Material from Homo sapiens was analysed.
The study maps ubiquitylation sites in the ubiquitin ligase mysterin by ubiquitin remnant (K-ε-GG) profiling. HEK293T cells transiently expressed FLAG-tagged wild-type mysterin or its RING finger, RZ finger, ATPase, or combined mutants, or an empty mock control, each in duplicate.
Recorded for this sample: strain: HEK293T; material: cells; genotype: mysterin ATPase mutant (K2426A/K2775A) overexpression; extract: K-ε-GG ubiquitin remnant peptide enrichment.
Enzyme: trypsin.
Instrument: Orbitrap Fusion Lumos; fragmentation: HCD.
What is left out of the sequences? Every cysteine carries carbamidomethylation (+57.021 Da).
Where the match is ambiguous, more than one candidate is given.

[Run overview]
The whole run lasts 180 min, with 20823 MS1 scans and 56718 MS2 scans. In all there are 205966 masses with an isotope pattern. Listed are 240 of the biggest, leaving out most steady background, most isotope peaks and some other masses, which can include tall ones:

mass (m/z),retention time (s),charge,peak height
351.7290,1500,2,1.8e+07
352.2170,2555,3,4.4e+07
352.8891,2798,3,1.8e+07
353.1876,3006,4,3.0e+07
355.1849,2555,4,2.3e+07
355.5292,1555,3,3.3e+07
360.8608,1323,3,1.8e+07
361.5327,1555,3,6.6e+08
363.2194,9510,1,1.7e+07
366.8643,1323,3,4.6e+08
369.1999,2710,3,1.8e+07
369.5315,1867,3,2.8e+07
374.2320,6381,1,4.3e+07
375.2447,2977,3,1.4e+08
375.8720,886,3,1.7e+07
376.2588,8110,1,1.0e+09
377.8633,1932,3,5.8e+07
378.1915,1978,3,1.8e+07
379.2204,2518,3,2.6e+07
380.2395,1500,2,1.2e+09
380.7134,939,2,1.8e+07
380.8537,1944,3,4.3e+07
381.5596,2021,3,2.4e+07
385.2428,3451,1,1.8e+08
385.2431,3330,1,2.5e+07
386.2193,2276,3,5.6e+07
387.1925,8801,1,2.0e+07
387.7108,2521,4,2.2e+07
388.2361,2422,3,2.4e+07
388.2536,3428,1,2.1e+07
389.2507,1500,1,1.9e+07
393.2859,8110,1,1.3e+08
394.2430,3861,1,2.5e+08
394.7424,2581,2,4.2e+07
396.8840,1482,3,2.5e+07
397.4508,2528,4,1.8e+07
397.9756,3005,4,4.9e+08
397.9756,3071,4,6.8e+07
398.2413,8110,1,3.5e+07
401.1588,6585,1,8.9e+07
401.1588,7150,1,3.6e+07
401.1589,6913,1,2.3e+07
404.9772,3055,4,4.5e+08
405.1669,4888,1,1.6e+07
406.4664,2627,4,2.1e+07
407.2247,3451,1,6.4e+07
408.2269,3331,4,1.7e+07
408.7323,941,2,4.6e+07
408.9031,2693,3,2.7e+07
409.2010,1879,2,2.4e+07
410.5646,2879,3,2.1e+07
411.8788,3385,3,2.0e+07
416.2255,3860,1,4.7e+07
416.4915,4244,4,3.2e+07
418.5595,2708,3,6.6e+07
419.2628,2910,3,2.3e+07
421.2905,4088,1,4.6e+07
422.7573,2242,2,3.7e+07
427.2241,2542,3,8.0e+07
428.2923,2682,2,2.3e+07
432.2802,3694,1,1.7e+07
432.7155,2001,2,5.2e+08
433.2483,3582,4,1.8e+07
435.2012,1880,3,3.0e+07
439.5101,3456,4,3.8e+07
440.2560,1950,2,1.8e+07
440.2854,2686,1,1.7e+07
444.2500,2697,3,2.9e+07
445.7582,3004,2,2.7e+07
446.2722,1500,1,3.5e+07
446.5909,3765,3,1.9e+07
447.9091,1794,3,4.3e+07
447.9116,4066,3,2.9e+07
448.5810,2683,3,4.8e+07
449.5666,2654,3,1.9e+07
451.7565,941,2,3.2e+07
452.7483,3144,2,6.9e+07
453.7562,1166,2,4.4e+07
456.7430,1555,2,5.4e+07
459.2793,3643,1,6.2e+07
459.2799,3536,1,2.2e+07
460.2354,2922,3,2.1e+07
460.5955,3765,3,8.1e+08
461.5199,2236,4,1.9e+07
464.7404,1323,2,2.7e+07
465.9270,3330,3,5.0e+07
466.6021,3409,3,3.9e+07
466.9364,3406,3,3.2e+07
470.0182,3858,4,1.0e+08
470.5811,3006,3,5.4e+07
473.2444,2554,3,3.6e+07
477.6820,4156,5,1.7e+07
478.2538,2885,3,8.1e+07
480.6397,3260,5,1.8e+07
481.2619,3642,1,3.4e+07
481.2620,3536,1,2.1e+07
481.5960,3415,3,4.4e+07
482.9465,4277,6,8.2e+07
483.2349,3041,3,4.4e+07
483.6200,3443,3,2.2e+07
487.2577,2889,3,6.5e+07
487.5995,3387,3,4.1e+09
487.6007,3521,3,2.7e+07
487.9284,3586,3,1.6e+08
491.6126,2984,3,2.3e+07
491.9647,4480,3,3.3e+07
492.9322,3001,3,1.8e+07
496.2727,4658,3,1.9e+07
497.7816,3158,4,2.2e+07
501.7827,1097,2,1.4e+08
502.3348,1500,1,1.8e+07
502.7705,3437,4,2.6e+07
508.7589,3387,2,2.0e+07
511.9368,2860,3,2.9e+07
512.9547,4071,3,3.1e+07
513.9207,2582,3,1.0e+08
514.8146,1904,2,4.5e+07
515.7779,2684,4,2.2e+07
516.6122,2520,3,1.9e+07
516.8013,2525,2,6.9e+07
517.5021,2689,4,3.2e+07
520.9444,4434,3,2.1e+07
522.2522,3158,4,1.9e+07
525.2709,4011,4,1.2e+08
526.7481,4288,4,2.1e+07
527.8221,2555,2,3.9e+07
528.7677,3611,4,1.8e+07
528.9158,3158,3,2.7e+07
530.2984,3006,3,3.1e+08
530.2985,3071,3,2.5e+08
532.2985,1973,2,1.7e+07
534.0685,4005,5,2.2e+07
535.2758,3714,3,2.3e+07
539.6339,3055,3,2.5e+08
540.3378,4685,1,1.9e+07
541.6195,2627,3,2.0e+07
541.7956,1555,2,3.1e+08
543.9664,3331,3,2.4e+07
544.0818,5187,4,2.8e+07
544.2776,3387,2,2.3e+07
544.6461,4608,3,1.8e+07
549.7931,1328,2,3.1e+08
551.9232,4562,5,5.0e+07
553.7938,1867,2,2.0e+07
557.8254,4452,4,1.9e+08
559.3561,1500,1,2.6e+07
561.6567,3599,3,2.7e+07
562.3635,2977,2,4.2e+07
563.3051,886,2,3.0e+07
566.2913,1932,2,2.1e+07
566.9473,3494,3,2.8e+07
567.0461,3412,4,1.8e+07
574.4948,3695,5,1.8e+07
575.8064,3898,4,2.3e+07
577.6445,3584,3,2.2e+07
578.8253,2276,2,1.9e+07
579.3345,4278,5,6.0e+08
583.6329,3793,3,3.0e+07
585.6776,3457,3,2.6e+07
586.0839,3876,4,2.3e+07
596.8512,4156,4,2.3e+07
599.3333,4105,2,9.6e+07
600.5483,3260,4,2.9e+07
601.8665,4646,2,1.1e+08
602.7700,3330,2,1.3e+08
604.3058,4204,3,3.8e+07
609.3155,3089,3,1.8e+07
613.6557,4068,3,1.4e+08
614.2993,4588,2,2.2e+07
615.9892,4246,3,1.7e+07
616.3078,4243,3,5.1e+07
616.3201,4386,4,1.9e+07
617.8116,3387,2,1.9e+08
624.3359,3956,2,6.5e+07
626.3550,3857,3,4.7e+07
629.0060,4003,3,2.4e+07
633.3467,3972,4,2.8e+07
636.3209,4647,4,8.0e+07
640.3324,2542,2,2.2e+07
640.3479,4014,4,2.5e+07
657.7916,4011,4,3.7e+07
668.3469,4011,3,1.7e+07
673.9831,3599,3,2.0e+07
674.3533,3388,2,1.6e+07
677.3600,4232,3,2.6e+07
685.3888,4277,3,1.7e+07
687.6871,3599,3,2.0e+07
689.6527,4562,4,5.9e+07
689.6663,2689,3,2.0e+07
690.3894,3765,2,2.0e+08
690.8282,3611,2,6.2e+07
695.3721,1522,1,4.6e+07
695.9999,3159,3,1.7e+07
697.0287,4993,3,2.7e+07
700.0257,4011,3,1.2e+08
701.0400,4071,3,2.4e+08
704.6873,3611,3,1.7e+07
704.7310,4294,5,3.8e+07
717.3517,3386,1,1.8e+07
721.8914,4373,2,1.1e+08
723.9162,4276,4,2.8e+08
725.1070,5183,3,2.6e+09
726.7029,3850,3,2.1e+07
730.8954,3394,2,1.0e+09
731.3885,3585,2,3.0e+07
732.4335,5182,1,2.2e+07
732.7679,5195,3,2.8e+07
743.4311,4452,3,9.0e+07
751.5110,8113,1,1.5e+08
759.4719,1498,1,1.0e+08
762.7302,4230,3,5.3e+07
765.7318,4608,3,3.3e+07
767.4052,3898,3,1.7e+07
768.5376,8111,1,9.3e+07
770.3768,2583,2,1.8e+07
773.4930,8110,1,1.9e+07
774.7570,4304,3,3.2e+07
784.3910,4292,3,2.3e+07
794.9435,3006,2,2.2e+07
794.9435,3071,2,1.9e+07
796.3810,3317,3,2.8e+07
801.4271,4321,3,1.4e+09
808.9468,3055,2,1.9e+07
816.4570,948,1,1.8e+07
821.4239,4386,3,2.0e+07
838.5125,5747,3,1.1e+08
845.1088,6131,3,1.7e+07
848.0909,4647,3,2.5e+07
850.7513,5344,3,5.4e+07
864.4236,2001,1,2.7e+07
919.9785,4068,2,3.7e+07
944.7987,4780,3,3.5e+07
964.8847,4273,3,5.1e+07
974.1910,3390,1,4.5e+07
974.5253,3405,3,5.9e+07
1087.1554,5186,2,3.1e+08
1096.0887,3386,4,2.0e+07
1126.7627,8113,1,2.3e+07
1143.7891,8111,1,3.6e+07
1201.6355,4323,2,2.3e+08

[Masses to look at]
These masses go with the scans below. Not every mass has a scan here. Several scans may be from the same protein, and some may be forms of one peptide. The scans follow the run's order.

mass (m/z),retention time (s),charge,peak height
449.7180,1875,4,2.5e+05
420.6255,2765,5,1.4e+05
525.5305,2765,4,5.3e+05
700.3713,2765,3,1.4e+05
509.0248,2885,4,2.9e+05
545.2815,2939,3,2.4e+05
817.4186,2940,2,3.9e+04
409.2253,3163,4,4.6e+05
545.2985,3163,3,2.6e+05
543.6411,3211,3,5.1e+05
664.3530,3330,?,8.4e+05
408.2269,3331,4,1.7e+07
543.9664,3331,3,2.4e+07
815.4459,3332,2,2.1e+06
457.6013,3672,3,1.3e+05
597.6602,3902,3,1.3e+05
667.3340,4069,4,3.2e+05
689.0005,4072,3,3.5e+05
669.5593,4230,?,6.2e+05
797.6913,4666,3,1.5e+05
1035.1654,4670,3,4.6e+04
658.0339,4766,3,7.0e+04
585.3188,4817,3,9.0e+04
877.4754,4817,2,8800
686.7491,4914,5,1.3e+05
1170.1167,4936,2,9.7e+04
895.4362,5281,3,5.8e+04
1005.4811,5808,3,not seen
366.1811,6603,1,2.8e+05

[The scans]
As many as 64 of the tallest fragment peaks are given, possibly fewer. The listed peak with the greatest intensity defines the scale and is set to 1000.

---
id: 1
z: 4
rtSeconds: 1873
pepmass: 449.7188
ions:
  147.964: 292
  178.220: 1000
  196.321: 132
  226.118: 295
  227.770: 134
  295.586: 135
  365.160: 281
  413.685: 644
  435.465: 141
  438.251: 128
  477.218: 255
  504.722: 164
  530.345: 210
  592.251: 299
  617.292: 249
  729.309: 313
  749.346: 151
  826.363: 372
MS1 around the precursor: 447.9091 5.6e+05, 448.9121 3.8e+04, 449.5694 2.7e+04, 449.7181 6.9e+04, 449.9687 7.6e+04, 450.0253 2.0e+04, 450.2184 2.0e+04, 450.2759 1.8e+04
Identified fragments:
592.25	y5
729.31	y6 +H
365.16	y6^2+
826.36	y7 +P
413.69	y7^2+
435.47	y14^4+
504.72	y9-H2O^2+
Call: GK[+114.0429]VNKEEAPHDCAAR
Probability correct: 0.45
Competing matches: GKVNK[+114.0429]EEAPHDCAAR (confidence 0.40)
From: m7GpppN-mRNA hydrolase (DCP2, Q8IU60)

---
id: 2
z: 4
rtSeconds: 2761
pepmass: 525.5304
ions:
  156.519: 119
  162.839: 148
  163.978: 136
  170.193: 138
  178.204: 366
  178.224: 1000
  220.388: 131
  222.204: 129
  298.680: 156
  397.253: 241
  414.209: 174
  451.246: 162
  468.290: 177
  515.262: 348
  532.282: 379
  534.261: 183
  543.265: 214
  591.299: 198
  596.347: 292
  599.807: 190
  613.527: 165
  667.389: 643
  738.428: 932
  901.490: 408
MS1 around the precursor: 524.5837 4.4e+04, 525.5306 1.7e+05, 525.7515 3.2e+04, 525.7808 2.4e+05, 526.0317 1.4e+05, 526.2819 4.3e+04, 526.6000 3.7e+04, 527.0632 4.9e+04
Identified fragments:
397.25	y3 +HLK
468.29	y4 +A
596.35	y5 +Q
298.68	y5^2+
667.39	y6 +A
738.43	y7 +A
901.49	y8 +Y
451.25	y8^2+
414.21	b3 +RQE
515.26	b4 +T
543.27	b8^2+
599.81	b9^2+ +L
534.26	b8-H2O^2+
591.30	b9-NH3^2+
Call: RQETK[+114.0429]EAQLYAAQAHLK
Probability correct: 0.99
From: Nuclear autoantigenic sperm protein (NASP, P49321)

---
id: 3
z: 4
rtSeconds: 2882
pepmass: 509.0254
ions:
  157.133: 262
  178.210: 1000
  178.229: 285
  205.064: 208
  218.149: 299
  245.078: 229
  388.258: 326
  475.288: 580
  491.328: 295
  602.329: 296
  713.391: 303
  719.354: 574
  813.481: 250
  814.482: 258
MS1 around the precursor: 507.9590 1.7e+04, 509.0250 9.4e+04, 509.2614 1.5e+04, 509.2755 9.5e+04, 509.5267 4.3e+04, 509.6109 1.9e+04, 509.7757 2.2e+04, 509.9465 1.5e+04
Identified fragments:
218.15	y2 +AK
388.26	y4 +GL
475.29	y5 +S
719.35	y7 +DE
157.13	a2
Call: IASHSHVK[+114.0429]GLGLDESGLAK
Probability correct: 0.60
Competing matches: something else (confidence 0.40)
From: RuvB-like 1 (RUVBL1, Q9Y265), if the peptide is right

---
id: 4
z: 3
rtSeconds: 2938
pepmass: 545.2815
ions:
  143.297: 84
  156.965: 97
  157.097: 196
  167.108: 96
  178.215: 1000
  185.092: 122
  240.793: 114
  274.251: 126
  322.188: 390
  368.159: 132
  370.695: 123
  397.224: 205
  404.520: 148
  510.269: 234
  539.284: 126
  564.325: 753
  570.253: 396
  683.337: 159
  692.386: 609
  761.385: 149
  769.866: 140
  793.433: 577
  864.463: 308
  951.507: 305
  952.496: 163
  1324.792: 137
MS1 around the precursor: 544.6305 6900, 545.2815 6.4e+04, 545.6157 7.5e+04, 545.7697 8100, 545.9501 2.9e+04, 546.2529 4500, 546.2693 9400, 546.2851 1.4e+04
Identified fragments:
322.19	y2 +FR
564.33	y3 +K[+114.0429]
692.39	y4 +Q
793.43	y5 +T
397.22	y5^2+
864.46	y6 +A
951.51	y7 +S
185.09	b2 +SP
570.25	b5 +EQQ
683.34	b6 +L
157.10	a2
539.28	prec-H2O^3+
Call: SPEQQLSATQK[+114.0429]FR
Probability correct: 0.99
From: Importin subunit alpha-5 (KPNA1, P52294)

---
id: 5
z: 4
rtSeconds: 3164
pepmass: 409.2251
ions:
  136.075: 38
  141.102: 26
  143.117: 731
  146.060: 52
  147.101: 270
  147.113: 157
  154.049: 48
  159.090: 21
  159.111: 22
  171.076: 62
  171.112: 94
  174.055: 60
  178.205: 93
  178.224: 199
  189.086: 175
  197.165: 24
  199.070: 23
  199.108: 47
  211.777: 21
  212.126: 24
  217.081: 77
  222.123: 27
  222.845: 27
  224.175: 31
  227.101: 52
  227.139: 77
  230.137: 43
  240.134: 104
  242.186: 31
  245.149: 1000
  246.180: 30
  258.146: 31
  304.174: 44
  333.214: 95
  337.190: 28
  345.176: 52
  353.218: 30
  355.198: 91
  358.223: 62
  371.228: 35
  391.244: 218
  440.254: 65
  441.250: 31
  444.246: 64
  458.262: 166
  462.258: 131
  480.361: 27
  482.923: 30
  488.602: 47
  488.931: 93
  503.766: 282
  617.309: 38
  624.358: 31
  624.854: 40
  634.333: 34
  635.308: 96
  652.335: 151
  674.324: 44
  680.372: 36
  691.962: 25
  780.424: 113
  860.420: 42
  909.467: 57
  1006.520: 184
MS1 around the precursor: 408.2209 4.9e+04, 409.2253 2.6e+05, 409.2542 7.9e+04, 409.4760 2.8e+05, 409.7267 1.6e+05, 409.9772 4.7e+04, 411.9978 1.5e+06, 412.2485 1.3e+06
Identified fragments:
147.11	y1 +K
246.18	y2 +V
333.21	y3 +S
462.26	y4 +E
652.34	y5 +W[+3.9949]
780.42	y6 +K
909.47	y7 +E
1006.52	y8 +P
503.77	y8^2+
624.36	y10^2+ +KL
488.60	y12^3+ +SE
171.11	b2 +GL
258.15	b3 +S
444.25	y4-H2O
635.31	y5-NH3
680.37	y11-NH3^2+
240.13	b3-H2O
143.12	a2
337.19	int. PEK-H2O
345.18	int. SEK
353.22	int. EKL-H2O
355.20	int. PEK
371.23	int. EKL
458.26	int. LSEK
159.09	imm(W)
624.85	y10^2+ iso1
Call: GLSEKLPEKW[+3.9949]ESVK
Probability correct: 0.90
From: Ribosomal L1 domain-containing protein 1 (RSL1D1, O76021)

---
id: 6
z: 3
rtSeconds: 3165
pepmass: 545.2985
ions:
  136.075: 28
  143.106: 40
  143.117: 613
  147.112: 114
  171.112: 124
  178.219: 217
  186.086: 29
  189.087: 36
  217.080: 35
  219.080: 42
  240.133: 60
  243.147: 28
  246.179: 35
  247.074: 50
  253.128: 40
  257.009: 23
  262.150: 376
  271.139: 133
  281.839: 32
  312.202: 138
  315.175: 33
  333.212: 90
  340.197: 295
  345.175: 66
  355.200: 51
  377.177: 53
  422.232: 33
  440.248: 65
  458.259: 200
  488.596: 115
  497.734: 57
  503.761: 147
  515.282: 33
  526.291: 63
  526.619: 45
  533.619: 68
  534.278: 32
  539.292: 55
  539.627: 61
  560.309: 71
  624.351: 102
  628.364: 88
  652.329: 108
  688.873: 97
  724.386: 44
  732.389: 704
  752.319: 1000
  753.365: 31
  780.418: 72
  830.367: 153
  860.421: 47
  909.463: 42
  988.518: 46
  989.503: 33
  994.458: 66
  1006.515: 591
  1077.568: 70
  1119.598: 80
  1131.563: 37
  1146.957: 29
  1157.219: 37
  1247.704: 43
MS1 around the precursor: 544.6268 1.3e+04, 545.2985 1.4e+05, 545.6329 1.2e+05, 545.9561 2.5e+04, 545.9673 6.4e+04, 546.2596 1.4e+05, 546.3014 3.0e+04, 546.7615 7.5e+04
Same neutral mass as scan 5, in a different charge state and at about the same time. Recurring here: that scan's y3, y5, y6, y7, y8, y8^2+, y10^2+ and y12^3+.
Identified fragments:
147.11	y1 +K
246.18	y2 +V
333.21	y3 +S
652.33	y5 +W[+3.9949]E
780.42	y6 +K
909.46	y7 +E
1006.52	y8 +P
503.76	y8^2+
1119.60	y9 +L
560.31	y9^2+
1247.70	y10 +K
624.35	y10^2+
688.87	y11^2+ +E
732.39	y12^2+ +S
488.60	y12^3+
526.29	y13^3+ +L
171.11	b2 +GL
515.28	b5 +SEK
628.36	b6 +L
240.13	b3-H2O
143.12	a2
539.29	prec-H2O^3+
539.63	prec-NH3^3+
189.09	int. SE-CO
217.08	int. SE
345.18	int. SEK
458.26	int. LSEK
Call: GLSEKLPEKW[+3.9949]ESVK
Probability correct: 0.90
From: Ribosomal L1 domain-containing protein 1 (RSL1D1, O76021)

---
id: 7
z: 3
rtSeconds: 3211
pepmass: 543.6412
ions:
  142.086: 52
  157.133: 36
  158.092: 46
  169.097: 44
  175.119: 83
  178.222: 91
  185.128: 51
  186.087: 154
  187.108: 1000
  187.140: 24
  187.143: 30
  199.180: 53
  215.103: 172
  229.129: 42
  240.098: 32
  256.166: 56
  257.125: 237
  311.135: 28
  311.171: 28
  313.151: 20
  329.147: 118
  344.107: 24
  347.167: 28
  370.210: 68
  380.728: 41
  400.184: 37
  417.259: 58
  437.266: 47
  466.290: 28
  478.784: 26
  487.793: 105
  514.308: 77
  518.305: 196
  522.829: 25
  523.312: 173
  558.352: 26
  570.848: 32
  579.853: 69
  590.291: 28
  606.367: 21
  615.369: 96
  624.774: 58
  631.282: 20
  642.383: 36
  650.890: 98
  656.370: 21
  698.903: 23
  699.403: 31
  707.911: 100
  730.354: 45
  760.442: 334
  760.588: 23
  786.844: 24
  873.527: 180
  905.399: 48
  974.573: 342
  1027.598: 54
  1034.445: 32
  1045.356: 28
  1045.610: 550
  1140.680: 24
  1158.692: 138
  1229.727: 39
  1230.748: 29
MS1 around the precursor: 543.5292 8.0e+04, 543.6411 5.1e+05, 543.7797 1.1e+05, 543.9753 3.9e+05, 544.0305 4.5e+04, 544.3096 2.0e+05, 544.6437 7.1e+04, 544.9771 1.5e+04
Identified fragments: -
Call: unknown

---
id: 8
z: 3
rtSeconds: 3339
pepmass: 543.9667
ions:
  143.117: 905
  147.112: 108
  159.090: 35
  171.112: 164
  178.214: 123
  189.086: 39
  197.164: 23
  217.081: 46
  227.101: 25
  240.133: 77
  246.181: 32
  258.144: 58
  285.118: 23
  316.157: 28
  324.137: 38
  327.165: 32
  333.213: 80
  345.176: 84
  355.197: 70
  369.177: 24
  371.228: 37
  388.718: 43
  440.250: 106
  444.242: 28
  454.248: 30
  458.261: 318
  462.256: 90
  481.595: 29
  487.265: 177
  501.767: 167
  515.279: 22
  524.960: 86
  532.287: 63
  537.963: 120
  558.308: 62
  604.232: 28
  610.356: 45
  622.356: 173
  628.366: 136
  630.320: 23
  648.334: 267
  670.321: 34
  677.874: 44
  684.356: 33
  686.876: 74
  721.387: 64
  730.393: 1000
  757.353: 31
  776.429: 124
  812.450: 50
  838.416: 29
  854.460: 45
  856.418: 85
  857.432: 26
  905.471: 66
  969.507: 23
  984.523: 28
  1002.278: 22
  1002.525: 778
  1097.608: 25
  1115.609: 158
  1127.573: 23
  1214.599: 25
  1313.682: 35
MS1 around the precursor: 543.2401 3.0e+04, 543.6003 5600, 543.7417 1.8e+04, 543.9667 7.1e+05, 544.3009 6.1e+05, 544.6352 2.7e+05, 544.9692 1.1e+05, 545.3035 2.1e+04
Against scan 5, this peptide measures about 3.99 Da lighter. Recurring here: that scan's b2, b3, y1, y2, y3 and y4. Shifted by that mass, divided by the ion's charge: that scan's y5 to 648.33, y6 to 776.43, y7 to 905.47, y8 to 1002.53, y8^2+ to 501.77.
Identified fragments:
147.11	y1 +K
246.18	y2 +V
333.21	y3 +S
462.26	y4 +E
648.33	y5 +W
776.43	y6 +K
388.72	y6^2+
905.47	y7 +E
1002.53	y8 +P
501.77	y8^2+
1115.61	y9 +L
558.31	y9^2+
622.36	y10^2+ +K
686.88	y11^2+ +E
730.39	y12^2+ +S
487.27	y12^3+
524.96	y13^3+ +L
171.11	b2 +GL
258.14	b3 +S
515.28	b5 +EK
628.37	b6 +L
854.46	b8 +PE
444.24	y4-H2O
630.32	y5-H2O
316.16	y5-NH3^2+
677.87	y11-H2O^2+
721.39	y12-H2O^2+
240.13	b3-H2O
369.18	b4-H2O
610.36	b6-H2O
143.12	a2
537.96	prec-H2O^3+
189.09	int. SE-CO
217.08	int. SE
227.10	int. PE
327.17	int. SEK-H2O
345.18	int. SEK
355.20	int. PEK
371.23	int. EKL
458.26	int. LSEK
670.32	int. PEKWE
757.35	int. PEKWES
159.09	imm(W)
Call: GLSEKLPEKWESVK
Probability correct: 0.99
From: Ribosomal L1 domain-containing protein 1 (RSL1D1, O76021)

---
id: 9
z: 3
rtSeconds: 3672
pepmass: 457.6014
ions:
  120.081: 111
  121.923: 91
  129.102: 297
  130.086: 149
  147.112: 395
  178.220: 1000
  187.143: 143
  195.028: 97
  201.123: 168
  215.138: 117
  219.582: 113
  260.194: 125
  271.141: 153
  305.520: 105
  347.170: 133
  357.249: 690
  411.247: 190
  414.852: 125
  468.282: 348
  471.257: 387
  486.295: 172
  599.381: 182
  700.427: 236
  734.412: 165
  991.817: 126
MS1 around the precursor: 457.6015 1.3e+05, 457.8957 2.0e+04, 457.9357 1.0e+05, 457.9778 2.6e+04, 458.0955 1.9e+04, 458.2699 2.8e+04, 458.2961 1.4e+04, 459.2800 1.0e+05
Identified fragments:
147.11	y1 +K
260.19	y2 +L
357.25	y3 +P
486.30	y4 +E
599.38	y5 +I
700.43	y6 +T
471.26	b3 +IK[+114.0429]D
129.10	y1-H2O
130.09	y1-NH3
468.28	y4-H2O
187.14	int. TI-CO
201.12	int. LS
215.14	int. TI
Call: IK[+114.0429]DLSTIEPLK
Probability correct: 0.50
Competing matches: LK[+114.0429]DISTLEPLK (confidence 0.50)
From: Acidic leucine-rich nuclear phosphoprotein 32 family member A (ANP32A, P39687) (or a close relative)

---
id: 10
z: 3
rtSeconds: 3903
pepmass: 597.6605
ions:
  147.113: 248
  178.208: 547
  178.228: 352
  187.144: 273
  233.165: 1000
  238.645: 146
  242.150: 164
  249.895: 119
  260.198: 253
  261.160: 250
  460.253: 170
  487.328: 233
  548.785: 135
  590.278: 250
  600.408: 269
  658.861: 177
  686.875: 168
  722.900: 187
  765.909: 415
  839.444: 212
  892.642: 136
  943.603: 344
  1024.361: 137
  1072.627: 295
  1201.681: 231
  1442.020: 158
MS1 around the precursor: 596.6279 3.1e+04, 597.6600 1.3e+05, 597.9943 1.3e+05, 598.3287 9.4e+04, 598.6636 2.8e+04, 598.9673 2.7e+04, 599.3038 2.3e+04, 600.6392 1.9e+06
Identified fragments:
147.11	y1 +K
260.20	y2 +L
487.33	y4 +QV
600.41	y5 +L
943.60	y7 +TK[+114.0429]
1072.63	y8 +E
1201.68	y9 +E
686.88	y11^2+ +GN
765.91	y13^2+ +SA
839.44	y14^2+ +F
261.16	b2 +LF
233.17	a2
242.15	int. LQ
Call: LFSAGNEETK[+114.0429]LQVLK
Probability correct: 0.99
From: Armadillo repeat-containing X-linked protein 3 (ARMCX3, Q9UH62)

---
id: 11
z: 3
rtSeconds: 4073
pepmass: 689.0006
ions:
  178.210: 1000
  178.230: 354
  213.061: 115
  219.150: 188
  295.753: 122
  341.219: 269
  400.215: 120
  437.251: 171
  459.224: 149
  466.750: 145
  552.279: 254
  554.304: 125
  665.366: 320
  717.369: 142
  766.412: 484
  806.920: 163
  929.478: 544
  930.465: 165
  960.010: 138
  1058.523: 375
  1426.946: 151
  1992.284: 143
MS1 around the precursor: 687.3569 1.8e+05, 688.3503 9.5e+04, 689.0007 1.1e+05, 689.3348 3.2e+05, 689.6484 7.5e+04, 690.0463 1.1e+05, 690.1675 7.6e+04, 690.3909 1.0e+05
Identified fragments:
437.25	y3 +VYR
552.28	y4 +D
665.37	y5 +L
766.41	y6 +T
929.48	y7 +Y
1058.52	y8 +E
459.22	int. SK[+114.0429]E
Call: GTDYQLSK[+114.0429]EYTLDVYR
Probability correct: 0.90
From: Tyrosine--tRNA ligase, cytoplasmic (YARS1, P54577)

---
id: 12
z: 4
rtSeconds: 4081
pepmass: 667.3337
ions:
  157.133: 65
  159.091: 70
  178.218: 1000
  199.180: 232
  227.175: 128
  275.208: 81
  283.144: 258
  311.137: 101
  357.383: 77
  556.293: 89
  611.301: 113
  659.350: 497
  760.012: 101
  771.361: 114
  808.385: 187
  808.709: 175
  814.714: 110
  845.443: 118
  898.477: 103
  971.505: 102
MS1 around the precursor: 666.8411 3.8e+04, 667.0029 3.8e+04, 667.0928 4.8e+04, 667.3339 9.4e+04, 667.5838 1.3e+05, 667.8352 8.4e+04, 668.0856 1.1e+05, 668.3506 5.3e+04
Identified fragments: -
Call: unknown

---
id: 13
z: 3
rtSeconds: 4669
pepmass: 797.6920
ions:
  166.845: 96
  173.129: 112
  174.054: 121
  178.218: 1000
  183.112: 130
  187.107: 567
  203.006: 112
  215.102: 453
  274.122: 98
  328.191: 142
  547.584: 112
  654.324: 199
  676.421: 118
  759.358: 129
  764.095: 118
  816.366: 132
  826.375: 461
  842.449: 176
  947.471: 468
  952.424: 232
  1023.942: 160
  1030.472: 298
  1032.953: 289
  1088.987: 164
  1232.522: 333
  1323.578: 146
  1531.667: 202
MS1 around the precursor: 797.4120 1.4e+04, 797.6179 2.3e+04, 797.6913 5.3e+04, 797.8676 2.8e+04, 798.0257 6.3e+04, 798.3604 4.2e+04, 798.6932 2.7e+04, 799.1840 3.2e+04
Identified fragments:
654.32	y5
826.38	y7 +GD
1030.47	y9 +GF
1232.52	y11 +SD
1531.67	y13 +GK[+114.0429]
952.42	y17^2+
1088.99	y19^2+ +LC
215.10	b2 +DV
328.19	b3 +L
1023.94	y18-NH3^2+
187.11	a2
274.12	int. LC
Call: DVLCGTDVGK[+114.0429]SDGFGDFSCLK
Probability correct: 0.90
From: Transcriptional repressor NF-X1 (NFX1, Q12986)

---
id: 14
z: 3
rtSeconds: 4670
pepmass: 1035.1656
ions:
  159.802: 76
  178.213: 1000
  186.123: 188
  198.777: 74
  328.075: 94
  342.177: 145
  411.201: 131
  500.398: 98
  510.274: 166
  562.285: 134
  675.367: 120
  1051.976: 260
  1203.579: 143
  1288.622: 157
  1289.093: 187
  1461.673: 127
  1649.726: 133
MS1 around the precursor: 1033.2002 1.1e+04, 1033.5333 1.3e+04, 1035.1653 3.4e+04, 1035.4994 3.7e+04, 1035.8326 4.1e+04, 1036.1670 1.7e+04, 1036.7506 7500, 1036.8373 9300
Identified fragments:
562.29	y4
675.37	y5 +L
1203.58	y10
1461.67	y12 +EE
1649.73	y14 +GM
1051.98	y17^2+ +PNK[+114.0429]
1288.62	y22^2+
342.18	b3 +NVQ
411.20	b4-H2O
510.27	b5-H2O
186.12	a2
Call: NVQSVITTSAPNK[+114.0429]GMEEGEDNLLCNLR
Probability correct: 0.90
From: Integrator complex subunit 2 (INTS2, Q9H0H0)

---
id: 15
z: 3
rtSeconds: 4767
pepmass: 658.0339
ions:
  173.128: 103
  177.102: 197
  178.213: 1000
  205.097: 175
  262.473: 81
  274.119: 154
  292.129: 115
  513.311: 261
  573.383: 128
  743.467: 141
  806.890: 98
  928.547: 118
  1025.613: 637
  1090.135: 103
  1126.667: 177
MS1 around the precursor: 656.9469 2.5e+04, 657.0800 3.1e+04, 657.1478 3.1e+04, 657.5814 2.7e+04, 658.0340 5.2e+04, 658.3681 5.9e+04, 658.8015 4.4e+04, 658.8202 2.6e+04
Identified fragments:
573.38	y4
743.47	y6 +GL
928.55	y8 +GQ
1025.61	y9 +P
513.31	y9^2+
1126.67	y10 +T
205.10	b2 +GF
292.13	b3 +S
274.12	b3-H2O
177.10	a2
Call: GFSIGIGDVTPGQGLLK[+114.0429]AK
Probability correct: 0.90
From: DNA-directed RNA polymerase III subunit RPC1 (POLR3A, O14802)

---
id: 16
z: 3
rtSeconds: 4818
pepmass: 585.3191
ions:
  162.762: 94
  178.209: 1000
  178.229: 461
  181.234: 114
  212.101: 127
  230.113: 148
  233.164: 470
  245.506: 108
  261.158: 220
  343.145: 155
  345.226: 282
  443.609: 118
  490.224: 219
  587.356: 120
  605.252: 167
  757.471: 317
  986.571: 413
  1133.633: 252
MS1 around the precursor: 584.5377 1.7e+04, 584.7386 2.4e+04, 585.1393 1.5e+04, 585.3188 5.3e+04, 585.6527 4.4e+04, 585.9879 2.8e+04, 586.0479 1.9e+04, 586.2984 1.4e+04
Identified fragments:
345.23	y3 +GLR
587.36	y4 +K[+114.0429]
757.47	y6 +GL
986.57	y8 +TQ
1133.63	y9 +F
261.16	b2 +LF
233.16	a2
212.10	int. TQ-H2O
230.11	int. TQ
Call: LFMTQFTQGLK[+114.0429]GLR
Probability correct: 0.90
From: Protein PRR14L (PRR14L, Q5THK1)

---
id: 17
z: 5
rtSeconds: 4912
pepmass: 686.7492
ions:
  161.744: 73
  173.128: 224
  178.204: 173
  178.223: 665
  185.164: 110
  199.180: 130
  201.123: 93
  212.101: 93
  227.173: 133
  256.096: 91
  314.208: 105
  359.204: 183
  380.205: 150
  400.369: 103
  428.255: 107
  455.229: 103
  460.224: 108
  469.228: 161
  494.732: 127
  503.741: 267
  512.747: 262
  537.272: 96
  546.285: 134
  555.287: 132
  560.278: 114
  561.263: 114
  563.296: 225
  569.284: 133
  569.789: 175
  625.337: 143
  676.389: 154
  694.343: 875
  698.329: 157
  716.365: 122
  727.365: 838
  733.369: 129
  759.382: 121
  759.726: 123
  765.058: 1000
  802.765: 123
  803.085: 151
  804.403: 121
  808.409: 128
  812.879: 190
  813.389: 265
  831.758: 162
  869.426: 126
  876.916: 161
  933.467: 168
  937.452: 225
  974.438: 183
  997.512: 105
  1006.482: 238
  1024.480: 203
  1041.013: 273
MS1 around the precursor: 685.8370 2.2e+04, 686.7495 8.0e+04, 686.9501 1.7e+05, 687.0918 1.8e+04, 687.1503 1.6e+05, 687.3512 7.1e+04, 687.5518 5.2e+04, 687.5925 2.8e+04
Identified fragments:
359.20	y3 +SPR
561.26	y5 +SD
698.33	y6 +H
974.44	y8 +FE
812.88	y14^2+
876.92	y15^2+ +Q
933.47	y16^2+ +L
1041.01	y18^2+ +SQ
694.34	y18^3+
727.37	y19^3+ +V
765.06	y20^3+ +L
802.77	y21^3+ +I
831.76	y22^3+ +S
380.21	b2 +HK[+114.0429]
808.41	b8
937.45	b9 +E
469.23	b9^2+
1024.48	b10 +S
512.75	b10^2+
569.28	b11^2+ +I
733.37	b7-H2O
460.22	b9-H2O^2+
1006.48	b10-H2O
503.74	b10-H2O^2+
560.28	b11-H2O^2+
173.13	int. SI-CO
201.12	int. SI
314.21	int. SIL
428.26	int. LVSQ
569.79	b11^2+ iso1
Call: HK[+114.0429]LGGGSGESILVSQLQHGLTLEFEHSDSPR
Probability correct: 0.90
From: Integrator complex subunit 2 (INTS2, Q9H0H0)

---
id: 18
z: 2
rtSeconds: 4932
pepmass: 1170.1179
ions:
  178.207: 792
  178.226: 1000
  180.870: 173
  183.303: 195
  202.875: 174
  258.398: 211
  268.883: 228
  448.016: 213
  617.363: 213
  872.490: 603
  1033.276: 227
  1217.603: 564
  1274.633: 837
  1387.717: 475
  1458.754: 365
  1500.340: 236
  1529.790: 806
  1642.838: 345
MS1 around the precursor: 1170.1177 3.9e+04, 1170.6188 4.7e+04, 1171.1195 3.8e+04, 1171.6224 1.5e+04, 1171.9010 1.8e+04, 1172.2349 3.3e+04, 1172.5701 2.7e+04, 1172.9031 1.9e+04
Identified fragments:
617.36	y4
872.49	y7 +PSA
1217.60	y11
1274.63	y12 +G
1387.72	y13 +L
1458.75	y14 +A
1529.79	y15 +A
Call: YVASYLLAALGGNSSPSAK[+114.0429]DIK
Probability correct: 0.75
Competing matches: YVASYLLAALGGNSSPSAKDIK[+114.0429] (confidence 0.15)
From: Large ribosomal subunit protein P2 (RPLP2, P05387)

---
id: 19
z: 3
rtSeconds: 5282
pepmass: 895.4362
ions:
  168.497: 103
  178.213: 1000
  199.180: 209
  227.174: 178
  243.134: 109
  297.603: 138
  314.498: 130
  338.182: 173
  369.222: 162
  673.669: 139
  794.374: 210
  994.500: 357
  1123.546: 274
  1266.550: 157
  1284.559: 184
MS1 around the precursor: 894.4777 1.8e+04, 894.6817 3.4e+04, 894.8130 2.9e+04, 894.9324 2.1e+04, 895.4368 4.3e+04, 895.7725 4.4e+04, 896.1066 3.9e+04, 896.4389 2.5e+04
Identified fragments:
338.18	y2 +YR
794.37	y6
994.50	y8 +VT
1123.55	y9 +E
243.13	b2 +LE
1266.55	y10-NH3
Call: LENLK[+114.0429]SLDLFNCEVTNLNDYR
Probability correct: 0.90
From: Acidic leucine-rich nuclear phosphoprotein 32 family member A (ANP32A, P39687)

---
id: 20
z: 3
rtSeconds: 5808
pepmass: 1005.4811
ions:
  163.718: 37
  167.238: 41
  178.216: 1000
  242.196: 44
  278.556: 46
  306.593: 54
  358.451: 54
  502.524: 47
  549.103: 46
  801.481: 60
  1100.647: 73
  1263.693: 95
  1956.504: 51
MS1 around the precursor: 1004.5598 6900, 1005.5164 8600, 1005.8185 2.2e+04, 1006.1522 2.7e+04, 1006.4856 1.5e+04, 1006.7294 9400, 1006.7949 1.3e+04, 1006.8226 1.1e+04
Identified fragments:
801.48	y7
1100.65	y9 +GK[+114.0429]
1263.69	y10 +Y
Call: KYGETANECGEAFFFYGK[+114.0429]SLLELAR
Probability correct: 0.55
Competing matches: something else (confidence 0.45)
From: Nuclear autoantigenic sperm protein (NASP, P49321), if the peptide is right

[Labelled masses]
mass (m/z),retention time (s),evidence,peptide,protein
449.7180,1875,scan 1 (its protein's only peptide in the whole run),GK[+114.0429]VNKEEAPHDCAAR (site uncertain),DCP2 (rests on one peptide)
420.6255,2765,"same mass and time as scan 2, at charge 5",RQETK[+114.0429]EAQLYAAQAHLK,NASP
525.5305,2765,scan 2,RQETK[+114.0429]EAQLYAAQAHLK,NASP
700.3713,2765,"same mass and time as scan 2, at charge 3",RQETK[+114.0429]EAQLYAAQAHLK,NASP
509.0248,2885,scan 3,IASHSHVK[+114.0429]GLGLDESGLAK (uncertain),"RUVBL1, if the peptide is right"
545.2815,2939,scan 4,SPEQQLSATQK[+114.0429]FR,KPNA1
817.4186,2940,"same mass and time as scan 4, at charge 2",SPEQQLSATQK[+114.0429]FR,KPNA1
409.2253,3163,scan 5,GLSEKLPEKW[+3.9949]ESVK,RSL1D1
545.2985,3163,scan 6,GLSEKLPEKW[+3.9949]ESVK,RSL1D1
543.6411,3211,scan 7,no label,-
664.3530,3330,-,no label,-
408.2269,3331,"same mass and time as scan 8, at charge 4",GLSEKLPEKWESVK,RSL1D1
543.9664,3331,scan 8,GLSEKLPEKWESVK,RSL1D1
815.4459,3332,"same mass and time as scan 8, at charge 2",GLSEKLPEKWESVK,RSL1D1
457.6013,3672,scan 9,IK[+114.0429]DLSTIEPLK (I or L uncertain),ANP32A (or a close relative)
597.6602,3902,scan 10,LFSAGNEETK[+114.0429]LQVLK,ARMCX3
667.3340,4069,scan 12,no label,-
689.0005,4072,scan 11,GTDYQLSK[+114.0429]EYTLDVYR,YARS1
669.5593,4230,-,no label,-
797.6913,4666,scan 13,DVLCGTDVGK[+114.0429]SDGFGDFSCLK,NFX1
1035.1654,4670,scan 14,NVQSVITTSAPNK[+114.0429]GMEEGEDNLLCNLR,INTS2
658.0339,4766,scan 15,GFSIGIGDVTPGQGLLK[+114.0429]AK,POLR3A
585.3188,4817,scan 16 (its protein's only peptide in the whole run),LFMTQFTQGLK[+114.0429]GLR,PRR14L (rests on one peptide)
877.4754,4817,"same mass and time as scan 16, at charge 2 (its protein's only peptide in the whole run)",LFMTQFTQGLK[+114.0429]GLR,PRR14L (rests on one peptide)
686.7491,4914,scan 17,HK[+114.0429]LGGGSGESILVSQLQHGLTLEFEHSDSPR,INTS2
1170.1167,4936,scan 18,YVASYLLAALGGNSSPSAK[+114.0429]DIK (site uncertain),RPLP2
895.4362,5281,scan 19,LENLK[+114.0429]SLDLFNCEVTNLNDYR,ANP32A
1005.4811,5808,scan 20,KYGETANECGEAFFFYGK[+114.0429]SLLELAR (uncertain),"NASP, if the peptide is right"
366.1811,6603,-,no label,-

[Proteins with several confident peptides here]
- Scans 9 and 19: 2 peptides of Acidic leucine-rich nuclear phosphoprotein 32 family member A (ANP32A, P39687). These scans cover residues 100-110 and 112-132 of its 249 residues. 1 of the peptides could also come from a close relative.
- Scans 14 and 17: 2 peptides of Integrator complex subunit 2 (INTS2, Q9H0H0). These scans cover residues 107-137 and 965-991 of its 1204 residues.